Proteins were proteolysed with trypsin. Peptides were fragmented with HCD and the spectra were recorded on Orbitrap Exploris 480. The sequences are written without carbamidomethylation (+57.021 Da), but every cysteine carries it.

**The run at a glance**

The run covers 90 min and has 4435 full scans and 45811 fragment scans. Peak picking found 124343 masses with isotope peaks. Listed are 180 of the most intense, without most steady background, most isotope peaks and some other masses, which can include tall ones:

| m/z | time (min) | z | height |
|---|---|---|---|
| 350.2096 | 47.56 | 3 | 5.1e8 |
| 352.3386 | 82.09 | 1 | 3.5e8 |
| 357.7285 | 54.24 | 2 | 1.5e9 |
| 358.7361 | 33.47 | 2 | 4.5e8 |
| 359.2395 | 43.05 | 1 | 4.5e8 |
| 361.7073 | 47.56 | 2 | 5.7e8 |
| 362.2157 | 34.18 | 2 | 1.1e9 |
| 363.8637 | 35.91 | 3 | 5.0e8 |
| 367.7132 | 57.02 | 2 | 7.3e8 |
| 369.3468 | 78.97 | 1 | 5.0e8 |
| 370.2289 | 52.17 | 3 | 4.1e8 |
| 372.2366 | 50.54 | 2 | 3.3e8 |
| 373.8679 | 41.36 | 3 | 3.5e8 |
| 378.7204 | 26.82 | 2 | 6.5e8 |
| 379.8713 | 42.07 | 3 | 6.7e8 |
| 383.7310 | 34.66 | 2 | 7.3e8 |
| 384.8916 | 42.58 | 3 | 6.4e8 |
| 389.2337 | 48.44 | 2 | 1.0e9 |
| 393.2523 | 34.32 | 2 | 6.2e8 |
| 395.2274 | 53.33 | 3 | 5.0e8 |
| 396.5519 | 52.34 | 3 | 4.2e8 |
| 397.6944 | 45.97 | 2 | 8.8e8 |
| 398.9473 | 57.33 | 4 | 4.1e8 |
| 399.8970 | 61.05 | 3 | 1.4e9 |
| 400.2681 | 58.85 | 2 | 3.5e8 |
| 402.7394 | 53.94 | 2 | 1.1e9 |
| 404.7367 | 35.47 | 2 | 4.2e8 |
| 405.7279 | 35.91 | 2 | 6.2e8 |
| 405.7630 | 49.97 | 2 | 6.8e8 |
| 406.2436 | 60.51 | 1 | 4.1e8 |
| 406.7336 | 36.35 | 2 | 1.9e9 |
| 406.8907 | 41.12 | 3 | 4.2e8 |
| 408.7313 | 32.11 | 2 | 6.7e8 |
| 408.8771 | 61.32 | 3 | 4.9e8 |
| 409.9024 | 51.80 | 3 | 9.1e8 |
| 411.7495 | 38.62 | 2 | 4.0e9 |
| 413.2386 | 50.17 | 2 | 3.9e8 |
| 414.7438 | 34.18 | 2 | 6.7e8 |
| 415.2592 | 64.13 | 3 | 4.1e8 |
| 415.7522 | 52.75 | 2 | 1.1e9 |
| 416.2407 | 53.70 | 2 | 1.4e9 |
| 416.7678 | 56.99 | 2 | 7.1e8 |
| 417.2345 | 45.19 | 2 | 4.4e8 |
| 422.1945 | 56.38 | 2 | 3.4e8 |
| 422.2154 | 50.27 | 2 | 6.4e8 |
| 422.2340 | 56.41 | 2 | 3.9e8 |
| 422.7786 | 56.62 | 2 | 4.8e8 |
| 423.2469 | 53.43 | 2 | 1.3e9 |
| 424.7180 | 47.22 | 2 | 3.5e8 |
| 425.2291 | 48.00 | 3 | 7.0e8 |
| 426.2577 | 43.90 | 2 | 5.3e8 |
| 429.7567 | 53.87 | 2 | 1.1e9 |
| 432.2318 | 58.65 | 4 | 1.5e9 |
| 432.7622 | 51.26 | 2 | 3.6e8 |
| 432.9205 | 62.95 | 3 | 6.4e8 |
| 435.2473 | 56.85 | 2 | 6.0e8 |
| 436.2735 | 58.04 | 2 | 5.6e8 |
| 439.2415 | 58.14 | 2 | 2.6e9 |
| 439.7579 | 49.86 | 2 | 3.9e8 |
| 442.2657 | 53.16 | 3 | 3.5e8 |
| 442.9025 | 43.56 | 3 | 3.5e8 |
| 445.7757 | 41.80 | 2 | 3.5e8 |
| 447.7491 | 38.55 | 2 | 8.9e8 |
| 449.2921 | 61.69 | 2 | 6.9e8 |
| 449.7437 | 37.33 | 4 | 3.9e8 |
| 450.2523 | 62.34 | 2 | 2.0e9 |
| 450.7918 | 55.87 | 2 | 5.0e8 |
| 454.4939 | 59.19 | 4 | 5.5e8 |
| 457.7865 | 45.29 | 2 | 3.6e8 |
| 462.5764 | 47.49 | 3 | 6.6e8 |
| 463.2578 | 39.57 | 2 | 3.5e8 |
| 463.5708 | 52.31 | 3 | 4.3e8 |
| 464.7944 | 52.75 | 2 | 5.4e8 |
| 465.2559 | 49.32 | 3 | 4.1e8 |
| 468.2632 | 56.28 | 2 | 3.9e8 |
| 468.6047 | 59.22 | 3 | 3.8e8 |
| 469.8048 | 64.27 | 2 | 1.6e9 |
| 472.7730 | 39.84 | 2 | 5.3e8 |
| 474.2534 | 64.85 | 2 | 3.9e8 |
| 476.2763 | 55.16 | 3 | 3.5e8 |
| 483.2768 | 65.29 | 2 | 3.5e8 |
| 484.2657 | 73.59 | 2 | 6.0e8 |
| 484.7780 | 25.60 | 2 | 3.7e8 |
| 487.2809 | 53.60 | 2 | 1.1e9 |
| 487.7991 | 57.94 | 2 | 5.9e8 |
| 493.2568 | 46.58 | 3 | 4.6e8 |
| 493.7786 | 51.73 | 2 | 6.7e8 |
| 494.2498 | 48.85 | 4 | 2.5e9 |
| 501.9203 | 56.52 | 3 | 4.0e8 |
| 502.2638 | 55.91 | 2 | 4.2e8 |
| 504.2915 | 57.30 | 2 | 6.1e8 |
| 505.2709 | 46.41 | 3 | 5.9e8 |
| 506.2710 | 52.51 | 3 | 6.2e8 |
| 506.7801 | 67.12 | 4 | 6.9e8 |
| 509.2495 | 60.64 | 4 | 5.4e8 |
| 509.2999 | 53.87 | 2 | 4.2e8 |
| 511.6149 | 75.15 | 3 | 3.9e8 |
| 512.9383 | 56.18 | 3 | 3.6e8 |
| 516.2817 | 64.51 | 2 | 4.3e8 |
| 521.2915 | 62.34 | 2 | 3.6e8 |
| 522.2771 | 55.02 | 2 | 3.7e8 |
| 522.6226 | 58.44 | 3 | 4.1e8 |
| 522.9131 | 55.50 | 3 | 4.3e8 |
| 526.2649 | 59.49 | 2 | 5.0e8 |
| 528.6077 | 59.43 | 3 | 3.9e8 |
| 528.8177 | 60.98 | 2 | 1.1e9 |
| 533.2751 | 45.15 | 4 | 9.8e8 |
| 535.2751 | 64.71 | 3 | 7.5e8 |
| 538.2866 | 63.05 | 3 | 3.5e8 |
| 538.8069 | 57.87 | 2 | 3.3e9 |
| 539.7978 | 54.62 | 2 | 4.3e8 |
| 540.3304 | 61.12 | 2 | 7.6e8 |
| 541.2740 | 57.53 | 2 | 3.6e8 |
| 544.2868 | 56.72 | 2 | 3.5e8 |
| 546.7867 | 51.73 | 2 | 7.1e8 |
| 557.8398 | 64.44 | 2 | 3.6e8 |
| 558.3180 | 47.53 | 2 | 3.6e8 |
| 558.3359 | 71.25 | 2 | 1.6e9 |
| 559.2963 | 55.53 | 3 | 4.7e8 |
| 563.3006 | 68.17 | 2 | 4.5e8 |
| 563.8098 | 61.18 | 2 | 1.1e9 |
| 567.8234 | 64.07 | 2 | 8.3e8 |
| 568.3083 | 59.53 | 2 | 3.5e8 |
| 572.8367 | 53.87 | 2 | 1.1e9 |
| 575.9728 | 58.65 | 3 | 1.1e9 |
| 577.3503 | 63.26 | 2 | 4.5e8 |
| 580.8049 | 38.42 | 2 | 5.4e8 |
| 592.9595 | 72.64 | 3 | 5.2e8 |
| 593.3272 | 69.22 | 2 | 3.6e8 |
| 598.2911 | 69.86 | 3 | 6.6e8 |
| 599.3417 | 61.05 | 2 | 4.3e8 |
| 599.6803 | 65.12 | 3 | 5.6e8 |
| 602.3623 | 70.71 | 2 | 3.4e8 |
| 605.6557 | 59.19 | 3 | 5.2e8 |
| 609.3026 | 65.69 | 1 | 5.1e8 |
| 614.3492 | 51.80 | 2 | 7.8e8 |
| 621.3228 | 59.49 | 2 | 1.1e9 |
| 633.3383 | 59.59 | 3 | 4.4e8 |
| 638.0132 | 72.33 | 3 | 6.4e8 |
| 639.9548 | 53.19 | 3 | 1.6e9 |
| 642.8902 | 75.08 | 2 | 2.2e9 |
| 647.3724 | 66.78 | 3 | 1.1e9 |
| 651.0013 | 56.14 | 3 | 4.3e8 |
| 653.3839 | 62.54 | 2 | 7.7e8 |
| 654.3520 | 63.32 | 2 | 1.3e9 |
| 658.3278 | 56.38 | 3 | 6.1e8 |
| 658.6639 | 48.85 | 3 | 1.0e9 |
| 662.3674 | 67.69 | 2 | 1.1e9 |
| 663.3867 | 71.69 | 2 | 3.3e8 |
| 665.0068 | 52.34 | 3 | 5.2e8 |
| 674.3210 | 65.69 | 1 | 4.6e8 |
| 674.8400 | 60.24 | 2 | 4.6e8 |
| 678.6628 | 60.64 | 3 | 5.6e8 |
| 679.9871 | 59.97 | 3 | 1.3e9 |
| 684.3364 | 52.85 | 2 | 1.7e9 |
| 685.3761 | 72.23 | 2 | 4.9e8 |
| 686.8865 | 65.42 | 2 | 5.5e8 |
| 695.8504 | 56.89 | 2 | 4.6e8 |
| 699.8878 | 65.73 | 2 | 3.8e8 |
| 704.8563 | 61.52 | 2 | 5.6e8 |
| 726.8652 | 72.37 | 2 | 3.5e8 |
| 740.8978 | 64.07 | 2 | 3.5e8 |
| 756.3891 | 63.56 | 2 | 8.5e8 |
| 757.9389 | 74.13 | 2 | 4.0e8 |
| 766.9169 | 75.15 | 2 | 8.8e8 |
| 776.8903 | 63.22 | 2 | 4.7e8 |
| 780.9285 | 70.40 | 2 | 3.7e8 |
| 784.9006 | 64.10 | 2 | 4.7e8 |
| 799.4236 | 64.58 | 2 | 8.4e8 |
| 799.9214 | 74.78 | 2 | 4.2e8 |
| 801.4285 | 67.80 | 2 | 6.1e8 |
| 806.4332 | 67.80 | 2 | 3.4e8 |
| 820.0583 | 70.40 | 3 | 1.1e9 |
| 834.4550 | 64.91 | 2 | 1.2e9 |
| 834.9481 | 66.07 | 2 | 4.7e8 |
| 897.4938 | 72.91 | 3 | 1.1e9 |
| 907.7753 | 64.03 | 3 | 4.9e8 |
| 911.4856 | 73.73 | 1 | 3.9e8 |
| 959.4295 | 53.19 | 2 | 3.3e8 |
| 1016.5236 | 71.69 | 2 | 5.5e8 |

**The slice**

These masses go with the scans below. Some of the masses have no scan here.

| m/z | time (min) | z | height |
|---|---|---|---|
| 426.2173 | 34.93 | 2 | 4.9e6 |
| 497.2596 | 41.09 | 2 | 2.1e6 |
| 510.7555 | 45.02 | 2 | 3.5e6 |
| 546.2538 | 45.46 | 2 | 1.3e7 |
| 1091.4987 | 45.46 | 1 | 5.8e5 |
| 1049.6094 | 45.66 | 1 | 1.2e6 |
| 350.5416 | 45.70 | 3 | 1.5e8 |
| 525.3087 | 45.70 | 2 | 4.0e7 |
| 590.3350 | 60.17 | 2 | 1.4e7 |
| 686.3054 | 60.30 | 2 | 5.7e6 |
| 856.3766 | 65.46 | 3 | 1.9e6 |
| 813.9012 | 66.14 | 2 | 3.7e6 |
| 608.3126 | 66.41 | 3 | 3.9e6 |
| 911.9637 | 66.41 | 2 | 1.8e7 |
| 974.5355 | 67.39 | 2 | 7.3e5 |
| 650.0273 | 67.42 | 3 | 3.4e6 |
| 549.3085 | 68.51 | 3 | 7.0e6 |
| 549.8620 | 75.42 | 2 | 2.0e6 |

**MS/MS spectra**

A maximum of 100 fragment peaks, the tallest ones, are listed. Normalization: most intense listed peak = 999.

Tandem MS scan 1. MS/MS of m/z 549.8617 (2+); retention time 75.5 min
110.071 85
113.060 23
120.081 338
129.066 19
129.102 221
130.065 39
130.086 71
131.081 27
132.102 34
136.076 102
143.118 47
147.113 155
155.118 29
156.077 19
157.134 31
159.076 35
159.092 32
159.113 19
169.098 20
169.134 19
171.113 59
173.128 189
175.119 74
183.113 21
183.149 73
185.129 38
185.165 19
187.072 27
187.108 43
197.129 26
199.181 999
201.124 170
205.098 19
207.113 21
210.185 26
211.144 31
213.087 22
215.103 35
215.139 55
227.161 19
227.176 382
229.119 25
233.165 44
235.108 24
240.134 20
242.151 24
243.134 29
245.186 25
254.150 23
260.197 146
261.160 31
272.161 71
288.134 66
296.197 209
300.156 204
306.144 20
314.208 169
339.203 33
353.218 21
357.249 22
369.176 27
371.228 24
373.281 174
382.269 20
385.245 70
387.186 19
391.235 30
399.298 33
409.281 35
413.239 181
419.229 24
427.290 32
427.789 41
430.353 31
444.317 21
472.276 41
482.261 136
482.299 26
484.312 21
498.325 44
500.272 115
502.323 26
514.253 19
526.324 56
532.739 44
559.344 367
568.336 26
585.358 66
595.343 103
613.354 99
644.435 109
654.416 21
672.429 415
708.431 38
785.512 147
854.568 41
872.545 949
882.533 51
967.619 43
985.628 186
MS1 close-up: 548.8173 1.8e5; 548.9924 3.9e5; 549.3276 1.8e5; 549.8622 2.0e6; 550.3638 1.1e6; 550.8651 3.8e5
Interpreted peaks: 129.10 = y(1)-H2O | 130.09 = y(1)-NH3 | 143.12 = internal LG-CO | 147.11 = y(1) | 159.08 = internal GE-CO | 171.11 = internal LG | 173.13 = internal LS-CO | 183.11 = internal LS-H2O | 187.07 = internal GE | 199.18 = a(2) | 201.12 = internal LS | 215.14 = internal EL-CO | 227.18 = b(2) | 243.13 = internal EL | 260.20 = y(2) | 296.20 = b(3)-H2O | 300.16 = internal LGE | 314.21 = b(3) | 371.23 = internal SILG | 373.28 = y(3) | 399.30 = a(4) | 409.28 = b(4)-H2O | 413.24 = internal ILGE | 427.29 = b(4) | 484.31 = y(4)-H2O | 502.32 = y(4) | 559.34 = y(5) | 654.42 = y(6)-H2O | 672.43 = y(6) | 708.43 = b(7)-H2O | 785.51 = y(7) | 872.55 = y(8) | 967.62 = y(9)-H2O | 985.63 = y(9)
Plausible peptides:
  ILSILGELLK 0.99

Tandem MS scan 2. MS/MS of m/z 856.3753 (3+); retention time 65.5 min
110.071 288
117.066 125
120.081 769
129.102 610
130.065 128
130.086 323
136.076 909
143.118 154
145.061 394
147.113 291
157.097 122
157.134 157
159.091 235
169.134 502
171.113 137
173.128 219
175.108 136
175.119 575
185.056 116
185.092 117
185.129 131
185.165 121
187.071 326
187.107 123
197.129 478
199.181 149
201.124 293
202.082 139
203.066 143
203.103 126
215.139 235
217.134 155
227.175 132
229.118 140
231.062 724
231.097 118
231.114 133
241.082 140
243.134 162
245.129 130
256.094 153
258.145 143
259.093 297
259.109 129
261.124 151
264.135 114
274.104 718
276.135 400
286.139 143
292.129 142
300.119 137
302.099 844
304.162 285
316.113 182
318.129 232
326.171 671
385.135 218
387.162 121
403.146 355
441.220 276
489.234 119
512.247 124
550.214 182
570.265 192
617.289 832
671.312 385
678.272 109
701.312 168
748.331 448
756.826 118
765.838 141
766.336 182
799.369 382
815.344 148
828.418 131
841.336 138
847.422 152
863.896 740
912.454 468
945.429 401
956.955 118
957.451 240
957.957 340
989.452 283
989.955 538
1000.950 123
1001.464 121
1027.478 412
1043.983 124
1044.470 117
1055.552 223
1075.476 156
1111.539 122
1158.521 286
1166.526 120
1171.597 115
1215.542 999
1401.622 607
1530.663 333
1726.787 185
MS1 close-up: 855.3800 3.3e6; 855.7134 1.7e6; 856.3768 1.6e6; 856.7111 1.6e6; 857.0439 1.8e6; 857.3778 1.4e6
Interpreted peaks: 110.07 = imm. H | 117.07 = a(2) | 120.08 = imm. F | 136.08 = imm. Y | 145.06 = b(2) | 159.09 = imm. W | 169.13 = internal PV-CO | 175.12 = y(1) | 187.07 = internal GE | 197.13 = internal PV | 201.12 = internal VE-CO | 203.10 = internal TE-CO | 229.12 = internal VE | 231.10 = internal TE | 241.08 = internal EE-H2O | 256.09 = b(3)-H2O | 259.09 = internal EE | 261.12 = internal YP | 264.14 = internal QY-CO | 274.10 = b(3) | 276.14 = internal FQ | 292.13 = internal QY | 304.16 = y(2) | 316.11 = internal GEE | 326.17 = internal PVE | 385.14 = b(4)-H2O | 403.15 = b(4) | 441.22 = y(3) | 489.23 = internal YPVE | 512.25 = internal PVEW | 550.21 = b(5) | 570.27 = y(4) | 671.31 = y(5) | 678.27 = b(6) | 701.31 = y(11)++ | 756.83 = y(12)-H2O++ | 765.84 = y(12)++ | 766.34 = y(12)++ 13C | 799.37 = y(6) | 841.34 = b(7) | 863.90 = y(14)++ | 912.45 = y(7) | 945.43 = y(15)++ | 1000.95 = y(16)-NH3++ | 1027.48 = y(8) | 1158.52 = y(9) | 1215.54 = y(10) | 1401.62 = y(11) | 1530.66 = y(12) | 1726.79 = y(14)
Plausible peptides:
  SGEEFQYPVEWGMDLQTEHER 0.99

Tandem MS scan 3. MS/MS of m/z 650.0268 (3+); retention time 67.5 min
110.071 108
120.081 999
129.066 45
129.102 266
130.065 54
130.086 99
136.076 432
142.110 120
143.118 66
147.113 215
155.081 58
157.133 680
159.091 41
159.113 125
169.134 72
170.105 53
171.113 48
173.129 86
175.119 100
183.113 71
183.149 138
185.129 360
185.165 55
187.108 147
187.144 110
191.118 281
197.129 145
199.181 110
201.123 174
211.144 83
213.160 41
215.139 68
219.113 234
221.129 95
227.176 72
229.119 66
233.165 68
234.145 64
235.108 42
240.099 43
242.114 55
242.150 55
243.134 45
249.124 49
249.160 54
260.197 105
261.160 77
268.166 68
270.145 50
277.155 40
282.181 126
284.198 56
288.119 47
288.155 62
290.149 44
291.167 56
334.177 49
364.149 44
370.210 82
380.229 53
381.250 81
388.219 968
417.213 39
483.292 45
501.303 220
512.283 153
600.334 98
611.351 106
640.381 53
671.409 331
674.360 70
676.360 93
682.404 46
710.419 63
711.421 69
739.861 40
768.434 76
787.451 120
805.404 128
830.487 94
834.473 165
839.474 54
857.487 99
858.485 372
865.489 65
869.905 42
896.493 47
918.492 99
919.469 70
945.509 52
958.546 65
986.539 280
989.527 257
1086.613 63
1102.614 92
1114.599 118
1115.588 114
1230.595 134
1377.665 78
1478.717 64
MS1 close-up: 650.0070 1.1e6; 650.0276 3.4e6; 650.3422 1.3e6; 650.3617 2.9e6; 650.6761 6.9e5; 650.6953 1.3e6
Interpreted peaks: 120.08 = imm. F | 129.10 = y(1)-H2O | 130.09 = y(1)-NH3 | 136.08 = imm. Y | 143.12 = internal GI-CO | 147.11 = y(1) | 155.08 = internal PG | 157.13 = internal AL-CO | 171.11 = internal GI | 183.15 = internal LP-CO | 185.13 = internal AL | 191.12 = a(2) | 199.18 = internal IL-CO | 201.12 = internal DL-CO | 211.14 = internal LP | 219.11 = b(2) | 227.18 = internal IL | 229.12 = internal DL | 234.15 = y(2) | 242.11 = internal PGS | 242.15 = y(5)-H2O++ | 268.17 = internal LPG | 284.20 = internal GIL | 290.15 = b(3) | 291.17 = y(3) | 334.18 = internal YGI | 370.21 = y(4)-H2O | 381.25 = internal GILP | 388.22 = y(4) | 483.29 = y(5)-H2O | 501.30 = y(5) | 671.41 = y(7) | 674.36 = b(6) | 787.45 = b(7) | 830.49 = a(8) | 834.47 = y(8) | 858.49 = b(8) | 865.49 = y(16)++ | 945.51 = y(9)-NH3 | 958.55 = a(9) | 986.54 = b(9) | 1086.61 = a(10) | 1114.60 = b(10)
Plausible peptides:
  FAALRDLAQQYGILPGSK 0.99

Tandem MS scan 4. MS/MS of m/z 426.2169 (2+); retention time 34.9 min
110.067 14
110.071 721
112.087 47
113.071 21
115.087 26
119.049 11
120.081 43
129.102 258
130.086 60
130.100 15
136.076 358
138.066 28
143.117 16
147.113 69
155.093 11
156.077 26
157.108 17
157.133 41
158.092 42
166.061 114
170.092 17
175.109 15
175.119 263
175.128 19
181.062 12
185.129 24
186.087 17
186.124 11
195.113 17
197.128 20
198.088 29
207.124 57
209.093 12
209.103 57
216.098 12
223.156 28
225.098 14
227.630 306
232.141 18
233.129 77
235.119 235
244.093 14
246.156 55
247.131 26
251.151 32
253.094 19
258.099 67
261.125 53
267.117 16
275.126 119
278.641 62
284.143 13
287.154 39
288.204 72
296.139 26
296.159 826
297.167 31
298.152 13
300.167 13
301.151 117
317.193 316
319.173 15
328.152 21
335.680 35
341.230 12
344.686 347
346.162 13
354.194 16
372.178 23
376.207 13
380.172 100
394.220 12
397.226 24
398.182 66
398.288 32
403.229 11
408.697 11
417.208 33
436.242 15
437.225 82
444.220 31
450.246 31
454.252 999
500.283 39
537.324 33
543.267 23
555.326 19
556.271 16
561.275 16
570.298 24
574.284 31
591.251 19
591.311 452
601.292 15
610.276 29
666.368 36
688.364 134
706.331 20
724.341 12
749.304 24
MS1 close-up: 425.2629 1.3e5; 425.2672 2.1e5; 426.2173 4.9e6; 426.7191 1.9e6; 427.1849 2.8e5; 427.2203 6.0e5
Interpreted peaks: 110.07 = imm. H | 112.09 = imm. R-NH3 | 136.08 = imm. Y | 157.11 = y(1)-H2O | 158.09 = y(1)-NH3 | 175.12 = y(1) | 207.12 = internal PH-CO | 209.10 = internal HA | 227.63 = y(4)++ | 233.13 = a(2) | 235.12 = internal PH | 246.16 = y(2) | 247.13 = internal HH-CO | 261.13 = b(2) | 275.13 = internal HH | 296.16 = y(5)++ | 300.17 = y(3)-NH3 | 317.19 = y(3) | 344.69 = y(6)++ | 346.16 = internal HHA | 372.18 = internal PHH | 380.17 = b(3)-H2O | 398.18 = b(3) | 417.21 = prec-H2O++ | 436.24 = y(4)-H2O | 437.23 = y(4)-NH3 | 454.25 = y(4) | 574.28 = y(5)-NH3 | 591.31 = y(5) | 688.36 = y(6)
Plausible peptides:
  YPHHAAR 0.99

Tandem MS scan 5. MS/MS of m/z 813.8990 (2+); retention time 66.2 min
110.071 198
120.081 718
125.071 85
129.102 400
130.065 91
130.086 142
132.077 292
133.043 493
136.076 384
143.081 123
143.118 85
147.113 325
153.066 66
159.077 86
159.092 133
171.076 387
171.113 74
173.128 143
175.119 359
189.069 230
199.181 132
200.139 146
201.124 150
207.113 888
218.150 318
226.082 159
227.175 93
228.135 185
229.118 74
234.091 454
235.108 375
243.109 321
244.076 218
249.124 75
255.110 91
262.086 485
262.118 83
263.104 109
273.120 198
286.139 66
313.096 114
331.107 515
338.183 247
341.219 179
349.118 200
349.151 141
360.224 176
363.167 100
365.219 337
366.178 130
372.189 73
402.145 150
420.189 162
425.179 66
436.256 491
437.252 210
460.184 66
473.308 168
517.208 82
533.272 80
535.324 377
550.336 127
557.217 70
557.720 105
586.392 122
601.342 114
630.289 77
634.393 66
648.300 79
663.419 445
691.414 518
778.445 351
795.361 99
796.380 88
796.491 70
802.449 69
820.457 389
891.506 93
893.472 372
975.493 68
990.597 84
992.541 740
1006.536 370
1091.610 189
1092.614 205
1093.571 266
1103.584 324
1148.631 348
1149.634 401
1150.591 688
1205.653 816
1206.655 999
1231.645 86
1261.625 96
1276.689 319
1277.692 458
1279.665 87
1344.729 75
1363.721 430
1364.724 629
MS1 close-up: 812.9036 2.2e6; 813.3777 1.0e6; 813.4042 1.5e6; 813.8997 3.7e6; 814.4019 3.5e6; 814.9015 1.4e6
Interpreted peaks: 120.08 = imm. F | 129.10 = y(1)-H2O | 130.09 = y(1)-NH3 | 147.11 = y(1) | 159.09 = imm. W | 200.14 = y(2)-H2O | 201.12 = y(2)-NH3 | 207.11 = a(2) | 218.15 = y(2) | 235.11 = b(2) | 255.11 = internal QGS-H2O | 273.12 = internal QGS | 286.14 = internal EGV | 349.15 = b(3) | 365.22 = y(3) | 436.26 = y(4) | 460.18 = b(4)-NH3 | 517.21 = b(5)-NH3 | 535.32 = y(5) | 634.39 = y(6) | 691.41 = y(7) | 802.45 = y(8)-H2O | 820.46 = y(8) | 1006.54 = y(9) | 1093.57 = y(10) | 1150.59 = y(11) | 1261.63 = y(12)-NH3
Plausible peptides:
  SFNQGSWEGVVAFAK 0.99

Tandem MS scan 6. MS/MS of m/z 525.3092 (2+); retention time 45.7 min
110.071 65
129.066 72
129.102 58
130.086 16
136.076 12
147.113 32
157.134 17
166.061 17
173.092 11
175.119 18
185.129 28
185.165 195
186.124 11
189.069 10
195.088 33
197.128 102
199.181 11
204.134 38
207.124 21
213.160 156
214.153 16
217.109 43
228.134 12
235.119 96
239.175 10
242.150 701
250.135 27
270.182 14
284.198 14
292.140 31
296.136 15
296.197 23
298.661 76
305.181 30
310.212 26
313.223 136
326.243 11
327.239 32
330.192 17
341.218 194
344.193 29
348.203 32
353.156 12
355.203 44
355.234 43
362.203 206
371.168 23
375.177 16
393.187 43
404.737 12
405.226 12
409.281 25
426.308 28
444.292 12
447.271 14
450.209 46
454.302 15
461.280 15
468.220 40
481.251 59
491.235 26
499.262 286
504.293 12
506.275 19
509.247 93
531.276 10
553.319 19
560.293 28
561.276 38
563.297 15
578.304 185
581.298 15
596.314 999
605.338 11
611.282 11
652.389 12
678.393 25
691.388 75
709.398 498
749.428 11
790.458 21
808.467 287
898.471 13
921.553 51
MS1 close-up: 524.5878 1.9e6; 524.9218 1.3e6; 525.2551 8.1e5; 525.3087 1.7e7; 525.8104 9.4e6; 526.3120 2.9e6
Interpreted peaks: 110.07 = imm. H | 129.07 = b(2) | 129.10 = y(1)-H2O | 130.09 = y(1)-NH3 | 147.11 = y(1) | 157.13 = internal AL-CO | 185.13 = internal AL | 185.17 = internal LV-CO | 186.12 = y(2)-H2O | 195.09 = internal HG | 204.13 = y(2) | 207.12 = internal PH-CO | 213.16 = internal LV | 214.15 = a(3) | 235.12 = internal PH | 242.15 = b(3) | 250.14 = y(5)++ | 284.20 = internal ALV | 292.14 = internal PHG | 296.14 = internal HGT | 298.66 = y(6)++ | 305.18 = y(3) | 310.21 = internal VLP | 313.22 = a(4) | 326.24 = internal LVL | 341.22 = b(4) | 344.19 = y(4)-H2O | 348.20 = internal LPH | 353.16 = internal HGTG | 355.20 = y(7)++ | 362.20 = y(4) | 393.19 = internal PHGT | 404.74 = y(8)++ | 405.23 = internal LPHG | 426.31 = a(5) | 447.27 = internal VLPH | 450.21 = internal PHGTG | 454.30 = b(5) | 461.28 = y(9)++ | 481.25 = y(5)-H2O | 499.26 = y(5) | 578.30 = y(6)-H2O | 596.31 = y(6) | 691.39 = y(7)-H2O | 709.40 = y(7) | 790.46 = y(8)-H2O | 808.47 = y(8) | 921.55 = y(9)
Plausible peptides:
  GALVLPHGTGK 0.99

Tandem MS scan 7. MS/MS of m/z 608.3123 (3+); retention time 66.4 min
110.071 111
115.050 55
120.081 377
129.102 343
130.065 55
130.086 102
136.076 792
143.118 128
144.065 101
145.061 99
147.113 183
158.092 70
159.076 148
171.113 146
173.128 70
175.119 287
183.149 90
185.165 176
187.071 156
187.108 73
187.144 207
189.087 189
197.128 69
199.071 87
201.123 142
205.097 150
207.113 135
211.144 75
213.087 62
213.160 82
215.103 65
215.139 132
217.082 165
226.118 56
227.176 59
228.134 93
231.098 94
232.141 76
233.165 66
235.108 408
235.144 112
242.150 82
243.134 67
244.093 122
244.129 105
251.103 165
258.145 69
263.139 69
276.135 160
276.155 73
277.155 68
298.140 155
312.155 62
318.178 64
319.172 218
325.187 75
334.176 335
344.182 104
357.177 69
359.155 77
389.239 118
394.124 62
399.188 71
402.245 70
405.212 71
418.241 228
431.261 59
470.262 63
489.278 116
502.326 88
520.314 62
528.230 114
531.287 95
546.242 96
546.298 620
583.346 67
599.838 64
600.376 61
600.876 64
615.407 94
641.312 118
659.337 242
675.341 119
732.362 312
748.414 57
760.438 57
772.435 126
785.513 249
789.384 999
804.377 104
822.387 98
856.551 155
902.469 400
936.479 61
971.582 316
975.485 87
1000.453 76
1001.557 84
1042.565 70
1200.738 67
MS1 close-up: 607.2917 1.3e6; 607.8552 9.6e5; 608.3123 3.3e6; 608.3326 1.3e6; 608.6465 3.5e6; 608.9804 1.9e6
Interpreted peaks: 115.05 = internal GG | 136.08 = imm. Y | 143.12 = internal LG-CO | 158.09 = y(1)-NH3 | 159.08 = internal GE-CO | 171.11 = internal LG | 173.13 = internal TV-CO | 175.12 = y(1) | 185.17 = internal VL-CO | 187.07 = internal GE | 187.11 = internal VS | 189.09 = a(2) | 199.07 = b(2)-H2O | 201.12 = internal TV | 213.09 = internal TE-H2O | 213.16 = internal VL | 215.14 = internal EL-CO | 217.08 = b(2) | 228.13 = internal LGG | 231.10 = internal TE | 232.14 = y(2) | 235.14 = internal YV-CO | 243.13 = internal EL | 244.09 = internal GGE | 258.15 = internal AVS | 263.14 = internal YV | 277.16 = internal LY | 298.14 = b(3)-H2O | 319.17 = y(3) | 344.18 = internal TEL | 357.18 = internal LGGE | 399.19 = b(4)-H2O | 418.24 = y(4) | 489.28 = y(5) | 528.23 = b(5)-H2O | 546.24 = b(5) | 546.30 = y(6) | 641.31 = b(6)-H2O | 675.34 = y(7) | 732.36 = y(8) | 789.38 = y(9) | 804.38 = b(7)-H2O | 822.39 = b(7) | 902.47 = y(10)
Plausible peptides:
  DTVTELYVLGGEGAVSGR 0.99
Probable second peptide in the scan: SGVDAGLLLLEK/2 at m/z 607.85, with 145.06 = b(2) | 147.11 = y(1) | 244.13 = b(3) | 276.16 = y(2) | 359.16 = b(4) | 389.24 = y(3) | 502.33 = y(4) | 615.41 = y(5) | 785.51 = y(7) | 856.55 = y(8) | 971.58 = y(9)

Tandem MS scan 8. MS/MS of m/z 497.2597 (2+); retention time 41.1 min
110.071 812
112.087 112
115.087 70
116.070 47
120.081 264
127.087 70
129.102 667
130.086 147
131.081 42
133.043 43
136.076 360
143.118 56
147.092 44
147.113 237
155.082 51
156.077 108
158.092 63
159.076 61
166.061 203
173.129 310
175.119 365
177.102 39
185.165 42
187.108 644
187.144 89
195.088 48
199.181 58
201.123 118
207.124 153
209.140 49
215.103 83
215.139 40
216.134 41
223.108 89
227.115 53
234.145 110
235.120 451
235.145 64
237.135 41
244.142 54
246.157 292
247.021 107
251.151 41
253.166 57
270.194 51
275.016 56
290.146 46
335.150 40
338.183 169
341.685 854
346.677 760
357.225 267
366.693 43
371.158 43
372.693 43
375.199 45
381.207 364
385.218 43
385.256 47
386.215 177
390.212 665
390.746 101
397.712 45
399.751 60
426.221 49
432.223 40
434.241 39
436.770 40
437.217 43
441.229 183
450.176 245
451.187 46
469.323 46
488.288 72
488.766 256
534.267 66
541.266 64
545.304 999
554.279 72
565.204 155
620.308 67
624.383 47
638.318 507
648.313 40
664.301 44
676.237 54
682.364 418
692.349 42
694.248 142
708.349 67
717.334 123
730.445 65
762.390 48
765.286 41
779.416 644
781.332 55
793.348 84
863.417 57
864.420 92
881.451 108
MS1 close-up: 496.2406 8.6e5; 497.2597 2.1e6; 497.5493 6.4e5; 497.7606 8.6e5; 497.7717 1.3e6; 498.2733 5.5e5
Interpreted peaks: 110.07 = imm. H | 112.09 = imm. R-NH3 | 158.09 = y(1)-NH3 | 175.12 = y(1) | 187.11 = a(2) | 215.10 = b(2) | 246.16 = y(2) | 341.69 = y(6)++ | 375.20 = y(3) | 381.21 = y(7)-H2O++ | 390.21 = y(7)++ | 437.22 = internal HGLE | 488.29 = y(4) | 534.27 = internal PHGLE | 545.30 = y(5) | 682.36 = y(6) | 762.39 = y(7)-NH3 | 779.42 = y(7)
Plausible peptides:
  DVPHGLEAR 0.99

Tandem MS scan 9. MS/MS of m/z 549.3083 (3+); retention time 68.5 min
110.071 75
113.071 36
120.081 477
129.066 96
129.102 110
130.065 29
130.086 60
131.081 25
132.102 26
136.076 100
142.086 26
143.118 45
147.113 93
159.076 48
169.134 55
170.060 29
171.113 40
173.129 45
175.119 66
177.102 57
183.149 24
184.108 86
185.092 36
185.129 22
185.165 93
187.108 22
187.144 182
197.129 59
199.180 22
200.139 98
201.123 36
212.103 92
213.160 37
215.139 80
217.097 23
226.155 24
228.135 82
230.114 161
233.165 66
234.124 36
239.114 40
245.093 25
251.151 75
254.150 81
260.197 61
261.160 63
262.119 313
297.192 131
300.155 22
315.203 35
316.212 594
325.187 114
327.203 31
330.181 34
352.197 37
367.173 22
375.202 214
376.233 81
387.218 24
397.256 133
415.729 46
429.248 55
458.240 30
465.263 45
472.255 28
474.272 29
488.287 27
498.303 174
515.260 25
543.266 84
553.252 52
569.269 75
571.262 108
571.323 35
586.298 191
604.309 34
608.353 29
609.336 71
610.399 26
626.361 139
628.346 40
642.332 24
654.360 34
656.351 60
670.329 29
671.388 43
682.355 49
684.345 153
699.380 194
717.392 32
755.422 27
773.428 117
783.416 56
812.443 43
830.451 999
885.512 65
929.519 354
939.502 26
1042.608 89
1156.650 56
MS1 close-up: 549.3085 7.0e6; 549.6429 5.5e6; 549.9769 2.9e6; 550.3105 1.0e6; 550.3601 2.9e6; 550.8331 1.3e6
Interpreted peaks: 110.07 = imm. H | 120.08 = imm. F | 129.07 = b(2) | 129.10 = y(1)-H2O | 130.09 = y(1)-NH3 | 131.08 = internal GT-CO | 147.11 = y(1) | 159.08 = internal GT | 185.17 = internal LV-CO | 187.14 = internal TL-CO | 197.13 = internal TL-H2O | 200.14 = internal NL-CO | 212.10 = b(3)-H2O | 213.16 = internal LV | 215.14 = internal TL | 228.14 = internal NL | 230.11 = b(3) | 233.17 = internal LF-CO | 234.12 = internal FN-CO | 239.11 = internal TH | 251.15 = internal HL | 260.20 = y(2) | 261.16 = internal LF | 262.12 = internal FN | 325.19 = b(4)-H2O | 327.20 = internal NLV | 352.20 = internal THL | 367.17 = internal QTH | 375.20 = internal LFN | 387.22 = y(6)++ | 397.26 = y(3) | 415.73 = y(7)++ | 465.26 = y(8)++ | 472.26 = b(5)-H2O | 474.27 = internal FNLV | 488.29 = internal LFNL | 498.30 = y(4) | 586.30 = b(6)-H2O | 604.31 = b(6) | 608.35 = y(5)-H2O | 609.34 = y(5)-NH3 | 626.36 = y(5) | 699.38 = b(7)-H2O | 717.39 = b(7) | 755.42 = y(6)-H2O | 773.43 = y(6) | 812.44 = y(7)-H2O | 830.45 = y(7) | 929.52 = y(8) | 1042.61 = y(9) | 1156.65 = y(10)
Plausible peptides:
  AGTLFNLVGFQTHLK 0.99

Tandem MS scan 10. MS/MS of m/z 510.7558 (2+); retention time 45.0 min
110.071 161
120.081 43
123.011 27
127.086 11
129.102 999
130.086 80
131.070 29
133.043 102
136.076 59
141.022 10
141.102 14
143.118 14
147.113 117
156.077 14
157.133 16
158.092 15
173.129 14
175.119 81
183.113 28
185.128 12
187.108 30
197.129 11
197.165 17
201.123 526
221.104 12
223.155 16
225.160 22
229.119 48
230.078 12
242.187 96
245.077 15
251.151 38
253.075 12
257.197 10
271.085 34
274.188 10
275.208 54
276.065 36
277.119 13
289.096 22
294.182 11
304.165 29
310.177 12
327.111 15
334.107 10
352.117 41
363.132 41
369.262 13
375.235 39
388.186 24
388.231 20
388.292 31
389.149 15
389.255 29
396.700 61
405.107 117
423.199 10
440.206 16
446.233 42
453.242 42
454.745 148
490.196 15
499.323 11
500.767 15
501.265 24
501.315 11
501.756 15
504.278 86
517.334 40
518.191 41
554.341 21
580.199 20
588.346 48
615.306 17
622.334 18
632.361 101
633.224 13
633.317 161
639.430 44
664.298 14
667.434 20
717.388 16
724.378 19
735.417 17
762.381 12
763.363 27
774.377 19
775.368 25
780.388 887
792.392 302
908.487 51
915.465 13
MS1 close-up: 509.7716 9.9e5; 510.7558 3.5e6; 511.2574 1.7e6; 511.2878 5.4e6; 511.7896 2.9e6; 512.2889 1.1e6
Interpreted peaks: 129.10 = y(1)-H2O | 130.09 = y(1)-NH3 | 133.04 = imm. C(cam) | 147.11 = y(1) | 201.12 = a(2) | 229.12 = b(2) | 257.20 = y(2)-H2O | 275.21 = y(2) | 388.19 = y(6)-NH3++ | 388.29 = y(3) | 389.15 = b(3) | 396.70 = y(6)++ | 405.11 = internal CDE | 453.24 = y(7)++ | 499.32 = y(4)-H2O | 517.33 = y(4) | 518.19 = internal LCDE | 632.36 = y(5) | 633.22 = b(5) | 774.38 = y(6)-H2O | 775.37 = y(6)-NH3 | 792.39 = y(6)
Plausible peptides:
  DLCDELKK 0.99

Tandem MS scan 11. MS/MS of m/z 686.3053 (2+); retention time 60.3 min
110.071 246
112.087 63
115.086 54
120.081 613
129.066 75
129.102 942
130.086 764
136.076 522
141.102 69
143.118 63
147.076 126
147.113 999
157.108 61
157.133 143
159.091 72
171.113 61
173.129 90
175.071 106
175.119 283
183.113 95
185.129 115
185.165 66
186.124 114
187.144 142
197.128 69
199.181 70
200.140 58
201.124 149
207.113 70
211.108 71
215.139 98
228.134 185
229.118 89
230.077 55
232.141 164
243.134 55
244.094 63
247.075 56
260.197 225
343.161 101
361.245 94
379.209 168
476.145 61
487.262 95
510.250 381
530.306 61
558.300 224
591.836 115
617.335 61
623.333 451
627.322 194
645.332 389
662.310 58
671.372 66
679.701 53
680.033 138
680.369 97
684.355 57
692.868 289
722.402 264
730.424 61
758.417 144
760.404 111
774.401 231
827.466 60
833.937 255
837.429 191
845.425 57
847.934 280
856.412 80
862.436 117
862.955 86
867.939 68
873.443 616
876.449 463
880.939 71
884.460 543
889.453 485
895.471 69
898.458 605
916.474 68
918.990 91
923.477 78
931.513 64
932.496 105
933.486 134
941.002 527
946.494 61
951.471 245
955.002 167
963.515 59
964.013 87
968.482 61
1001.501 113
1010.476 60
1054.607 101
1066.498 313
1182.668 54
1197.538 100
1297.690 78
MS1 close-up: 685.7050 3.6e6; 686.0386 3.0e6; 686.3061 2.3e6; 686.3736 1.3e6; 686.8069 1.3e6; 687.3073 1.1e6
Interpreted peaks: 112.09 = imm. R-NH3 | 120.08 = imm. F | 147.08 = a(2) | 157.11 = y(1)-H2O | 175.07 = b(2) | 175.12 = y(1) | 232.14 = y(2) | 379.21 = y(3) | 510.25 = y(4) | 623.33 = y(5) | 722.40 = y(6) | 837.43 = y(7) | 951.47 = y(8) | 1066.50 = y(9) | 1197.54 = y(10)
Plausible peptides:
  SSMDNDVIMFGR 0.99
Probable second peptide in the scan: RAGTTASLDQLNRYFTIK/3 at m/z 685.70, with 147.11 = y(1) | 260.20 = y(2) | 361.25 = y(3) | 487.26 = b(5) | 558.30 = b(6) | 645.33 = b(7) | 671.37 = y(5) | 758.42 = b(8) | 873.44 = b(9) | 1001.50 = b(10) | 1054.61 = y(8) | 1182.67 = y(9) | 1297.69 = y(10)

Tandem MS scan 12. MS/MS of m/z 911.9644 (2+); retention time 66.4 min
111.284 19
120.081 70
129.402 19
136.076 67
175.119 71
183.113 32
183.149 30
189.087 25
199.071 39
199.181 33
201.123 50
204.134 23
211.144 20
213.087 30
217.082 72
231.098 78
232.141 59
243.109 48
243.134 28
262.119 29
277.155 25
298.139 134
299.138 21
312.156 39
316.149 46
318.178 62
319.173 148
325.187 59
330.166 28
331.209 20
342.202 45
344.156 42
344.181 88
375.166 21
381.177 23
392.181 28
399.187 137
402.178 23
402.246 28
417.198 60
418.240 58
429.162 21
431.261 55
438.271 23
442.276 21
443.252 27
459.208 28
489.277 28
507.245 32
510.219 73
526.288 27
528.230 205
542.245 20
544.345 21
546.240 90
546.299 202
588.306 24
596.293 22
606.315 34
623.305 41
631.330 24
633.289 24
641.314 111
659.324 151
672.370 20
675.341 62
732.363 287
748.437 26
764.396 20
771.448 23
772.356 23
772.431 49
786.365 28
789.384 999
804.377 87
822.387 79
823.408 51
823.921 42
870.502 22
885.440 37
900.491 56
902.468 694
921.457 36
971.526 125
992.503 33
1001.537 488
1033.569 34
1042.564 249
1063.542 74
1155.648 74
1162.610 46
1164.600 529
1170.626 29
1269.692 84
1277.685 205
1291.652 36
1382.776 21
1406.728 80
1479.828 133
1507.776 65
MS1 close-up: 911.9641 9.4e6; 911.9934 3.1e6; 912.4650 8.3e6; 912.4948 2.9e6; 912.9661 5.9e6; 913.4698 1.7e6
Same neutral mass as scan 7, at another charge and at about the same time. The peaks in common include scan 7's y(3), y(4), y(5), y(6), y(7), y(8), y(9) and y(10).
Interpreted peaks: 136.08 = imm. Y | 175.12 = y(1) | 183.11 = internal TV-H2O | 189.09 = a(2) | 199.07 = b(2)-H2O | 201.12 = internal TV | 213.09 = internal TE-H2O | 217.08 = b(2) | 231.10 = internal TE | 232.14 = y(2) | 243.13 = internal EL | 277.16 = internal LY | 298.14 = b(3)-H2O | 312.16 = internal VTE-H2O | 316.15 = b(3) | 319.17 = y(3) | 330.17 = internal VTE | 344.18 = internal TEL | 399.19 = b(4)-H2O | 417.20 = b(4) | 418.24 = y(4) | 443.25 = internal VTEL | 489.28 = y(5) | 507.25 = internal TELY | 528.23 = b(5)-H2O | 546.24 = b(5) | 546.30 = y(6) | 631.33 = a(6) | 641.31 = b(6)-H2O | 659.32 = b(6) | 675.34 = y(7) | 732.36 = y(8) | 772.36 = y(9)-NH3 | 789.38 = y(9) | 804.38 = b(7)-H2O | 822.39 = b(7) | 885.44 = y(10)-NH3 | 902.47 = y(10) | 921.46 = b(8) | 1001.54 = y(11) | 1164.60 = y(12) | 1277.69 = y(13) | 1406.73 = y(14) | 1507.78 = y(15)
Plausible peptides:
  DTVTELYVLGGEGAVSGR 0.99

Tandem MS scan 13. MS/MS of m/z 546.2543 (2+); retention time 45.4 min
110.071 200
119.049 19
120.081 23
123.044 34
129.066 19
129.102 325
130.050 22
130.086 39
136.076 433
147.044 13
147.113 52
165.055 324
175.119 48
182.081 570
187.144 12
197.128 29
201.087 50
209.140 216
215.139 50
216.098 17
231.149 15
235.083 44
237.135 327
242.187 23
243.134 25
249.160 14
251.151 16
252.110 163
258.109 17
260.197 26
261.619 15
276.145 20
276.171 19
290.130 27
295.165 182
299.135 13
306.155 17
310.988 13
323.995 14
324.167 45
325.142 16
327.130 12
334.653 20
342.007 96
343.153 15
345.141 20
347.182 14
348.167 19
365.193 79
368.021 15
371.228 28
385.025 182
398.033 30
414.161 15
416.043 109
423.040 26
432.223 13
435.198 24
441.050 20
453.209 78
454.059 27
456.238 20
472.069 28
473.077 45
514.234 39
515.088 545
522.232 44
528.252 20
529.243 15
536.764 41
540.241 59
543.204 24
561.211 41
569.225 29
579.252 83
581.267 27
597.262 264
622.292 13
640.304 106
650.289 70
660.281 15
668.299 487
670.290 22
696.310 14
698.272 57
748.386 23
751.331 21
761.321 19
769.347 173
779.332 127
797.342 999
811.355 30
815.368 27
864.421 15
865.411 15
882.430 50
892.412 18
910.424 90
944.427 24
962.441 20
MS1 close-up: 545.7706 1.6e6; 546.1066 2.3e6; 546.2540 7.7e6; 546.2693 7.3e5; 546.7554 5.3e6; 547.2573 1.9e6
Interpreted peaks: 110.07 = imm. H | 129.07 = internal GA | 136.08 = imm. Y | 182.08 = y(1) | 201.09 = internal AE | 209.14 = a(2) | 215.14 = internal EL-CO | 216.10 = internal SGA | 237.14 = b(2) | 243.13 = internal EL | 258.11 = internal GAE | 261.62 = b(5)-H2O++ | 290.13 = b(6)-H2O++ | 295.17 = y(2) | 299.14 = b(6)++ | 306.16 = b(3)-H2O | 324.17 = b(3) | 334.65 = b(7)++ | 345.14 = internal ESGA | 435.20 = b(4)-H2O | 453.21 = b(4) | 522.23 = b(5)-H2O | 540.24 = b(5) | 579.25 = b(6)-H2O | 597.26 = b(6) | 640.30 = a(7) | 650.29 = b(7)-H2O | 668.30 = b(7) | 769.35 = a(8) | 779.33 = b(8)-H2O | 797.34 = b(8) | 882.43 = a(9) | 892.41 = b(9)-H2O | 910.42 = b(9)
Plausible peptides:
  HVSESGAELY 0.99

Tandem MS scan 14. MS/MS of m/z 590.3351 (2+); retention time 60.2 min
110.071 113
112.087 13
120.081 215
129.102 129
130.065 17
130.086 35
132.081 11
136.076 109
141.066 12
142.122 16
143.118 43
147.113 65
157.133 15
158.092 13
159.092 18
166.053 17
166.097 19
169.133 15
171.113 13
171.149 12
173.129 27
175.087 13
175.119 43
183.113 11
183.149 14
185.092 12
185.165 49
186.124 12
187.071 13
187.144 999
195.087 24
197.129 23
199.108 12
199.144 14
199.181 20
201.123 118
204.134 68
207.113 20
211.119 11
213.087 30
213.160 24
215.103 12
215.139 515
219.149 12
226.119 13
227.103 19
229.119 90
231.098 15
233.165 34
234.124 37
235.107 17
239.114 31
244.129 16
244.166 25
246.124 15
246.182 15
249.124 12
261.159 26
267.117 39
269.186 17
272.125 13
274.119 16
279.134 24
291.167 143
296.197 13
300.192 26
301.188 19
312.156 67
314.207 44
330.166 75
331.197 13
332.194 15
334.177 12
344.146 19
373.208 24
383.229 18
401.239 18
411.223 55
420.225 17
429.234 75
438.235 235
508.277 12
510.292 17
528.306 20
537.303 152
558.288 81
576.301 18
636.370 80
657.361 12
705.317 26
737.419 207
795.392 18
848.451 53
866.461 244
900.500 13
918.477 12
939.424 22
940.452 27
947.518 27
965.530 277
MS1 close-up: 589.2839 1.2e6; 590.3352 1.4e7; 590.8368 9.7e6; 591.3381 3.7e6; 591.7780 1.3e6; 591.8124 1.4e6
Interpreted peaks: 120.08 = imm. F | 129.10 = y(1)-H2O | 130.09 = y(1)-NH3 | 147.11 = y(1) | 171.15 = internal VV-CO | 173.13 = internal TV-CO | 183.11 = internal TV-H2O | 185.17 = internal LV-CO | 186.12 = y(2)-H2O | 187.14 = a(2) | 197.13 = b(2)-H2O | 199.14 = internal VV | 201.12 = internal TV | 204.13 = y(2) | 207.11 = internal FS-CO | 213.09 = internal ET-H2O | 213.16 = internal LV | 215.14 = b(2) | 229.12 = internal VE | 231.10 = internal ET | 235.11 = internal FS | 291.17 = y(3) | 296.20 = b(3)-H2O | 300.19 = internal TVV | 312.16 = internal VET-H2O | 314.21 = b(3) | 330.17 = internal VET | 334.18 = internal VFS | 420.23 = y(4)-H2O | 429.23 = internal VETV | 438.24 = y(4) | 537.30 = y(5) | 636.37 = y(6) | 737.42 = y(7) | 848.45 = y(8)-H2O | 866.46 = y(8) | 947.52 = y(9)-H2O | 965.53 = y(9)
Plausible peptides:
  TLVETVVFSGK 0.99

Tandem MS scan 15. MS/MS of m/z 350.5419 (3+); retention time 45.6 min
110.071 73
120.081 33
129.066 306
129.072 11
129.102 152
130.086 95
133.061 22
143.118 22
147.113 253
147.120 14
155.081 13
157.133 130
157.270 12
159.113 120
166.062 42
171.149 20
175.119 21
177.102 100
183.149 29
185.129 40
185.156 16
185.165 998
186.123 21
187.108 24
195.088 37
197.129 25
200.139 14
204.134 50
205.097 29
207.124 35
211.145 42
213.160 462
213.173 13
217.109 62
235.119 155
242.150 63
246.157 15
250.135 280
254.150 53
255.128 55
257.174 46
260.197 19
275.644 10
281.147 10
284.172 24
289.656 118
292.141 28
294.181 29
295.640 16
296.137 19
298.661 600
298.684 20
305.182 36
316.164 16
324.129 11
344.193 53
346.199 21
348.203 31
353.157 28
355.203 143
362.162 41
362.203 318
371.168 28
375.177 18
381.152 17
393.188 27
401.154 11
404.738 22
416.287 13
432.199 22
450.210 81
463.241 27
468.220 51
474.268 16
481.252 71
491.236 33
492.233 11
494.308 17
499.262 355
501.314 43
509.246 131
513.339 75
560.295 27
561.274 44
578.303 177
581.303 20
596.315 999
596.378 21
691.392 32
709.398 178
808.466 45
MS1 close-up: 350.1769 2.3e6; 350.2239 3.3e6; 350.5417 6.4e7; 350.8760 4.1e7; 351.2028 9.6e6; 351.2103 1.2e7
The same neutral mass as scan 6, at another charge and at about the same time. The peaks in common include scan 6's y(5), y(5)++, y(6), y(6)++, y(7), y(7)++, y(8) and y(8)++.
Interpreted peaks: 110.07 = imm. H | 129.07 = b(2) | 129.10 = y(1)-H2O | 130.09 = y(1)-NH3 | 147.11 = y(1) | 157.13 = internal AL-CO | 183.15 = internal LP-CO | 185.13 = internal AL | 185.17 = internal LV-CO | 186.12 = y(2)-H2O | 187.11 = y(2)-NH3 | 195.09 = internal HG | 204.13 = y(2) | 207.12 = internal PH-CO | 211.15 = internal LP | 213.16 = internal LV | 235.12 = internal PH | 242.15 = b(3) | 250.14 = y(5)++ | 289.66 = y(6)-H2O++ | 292.14 = internal PHG | 296.14 = internal HGT | 298.66 = y(6)++ | 305.18 = y(3) | 344.19 = y(4)-H2O | 346.20 = y(7)-H2O++ | 348.20 = internal LPH | 353.16 = internal HGTG | 355.20 = y(7)++ | 362.20 = y(4) | 393.19 = internal PHGT | 404.74 = y(8)++ | 450.21 = internal PHGTG | 481.25 = y(5)-H2O | 499.26 = y(5) | 578.30 = y(6)-H2O | 596.32 = y(6) | 691.39 = y(7)-H2O | 709.40 = y(7) | 808.47 = y(8)
Plausible peptides:
  GALVLPHGTGK 0.99

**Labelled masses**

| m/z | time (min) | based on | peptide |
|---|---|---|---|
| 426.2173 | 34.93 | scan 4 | YPHHAAR |
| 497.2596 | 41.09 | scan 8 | DVPHGLEAR |
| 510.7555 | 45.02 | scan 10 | DLCDELKK |
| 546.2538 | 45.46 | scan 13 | HVSESGAELY |
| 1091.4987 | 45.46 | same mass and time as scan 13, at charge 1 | HVSESGAELY |
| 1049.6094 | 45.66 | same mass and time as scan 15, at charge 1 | GALVLPHGTGK |
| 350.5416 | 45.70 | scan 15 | GALVLPHGTGK |
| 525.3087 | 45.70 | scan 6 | GALVLPHGTGK |
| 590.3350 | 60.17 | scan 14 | TLVETVVFSGK |
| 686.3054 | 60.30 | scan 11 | SSMDNDVIMFGR |
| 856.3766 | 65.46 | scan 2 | SGEEFQYPVEWGMDLQTEHER |
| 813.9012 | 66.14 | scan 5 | SFNQGSWEGVVAFAK |
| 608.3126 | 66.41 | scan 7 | DTVTELYVLGGEGAVSGR |
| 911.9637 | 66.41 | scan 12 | DTVTELYVLGGEGAVSGR |
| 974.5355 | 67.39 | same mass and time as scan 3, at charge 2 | FAALRDLAQQYGILPGSK |
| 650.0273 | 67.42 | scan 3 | FAALRDLAQQYGILPGSK |
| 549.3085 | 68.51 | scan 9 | AGTLFNLVGFQTHLK |
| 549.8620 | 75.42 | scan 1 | ILSILGELLK |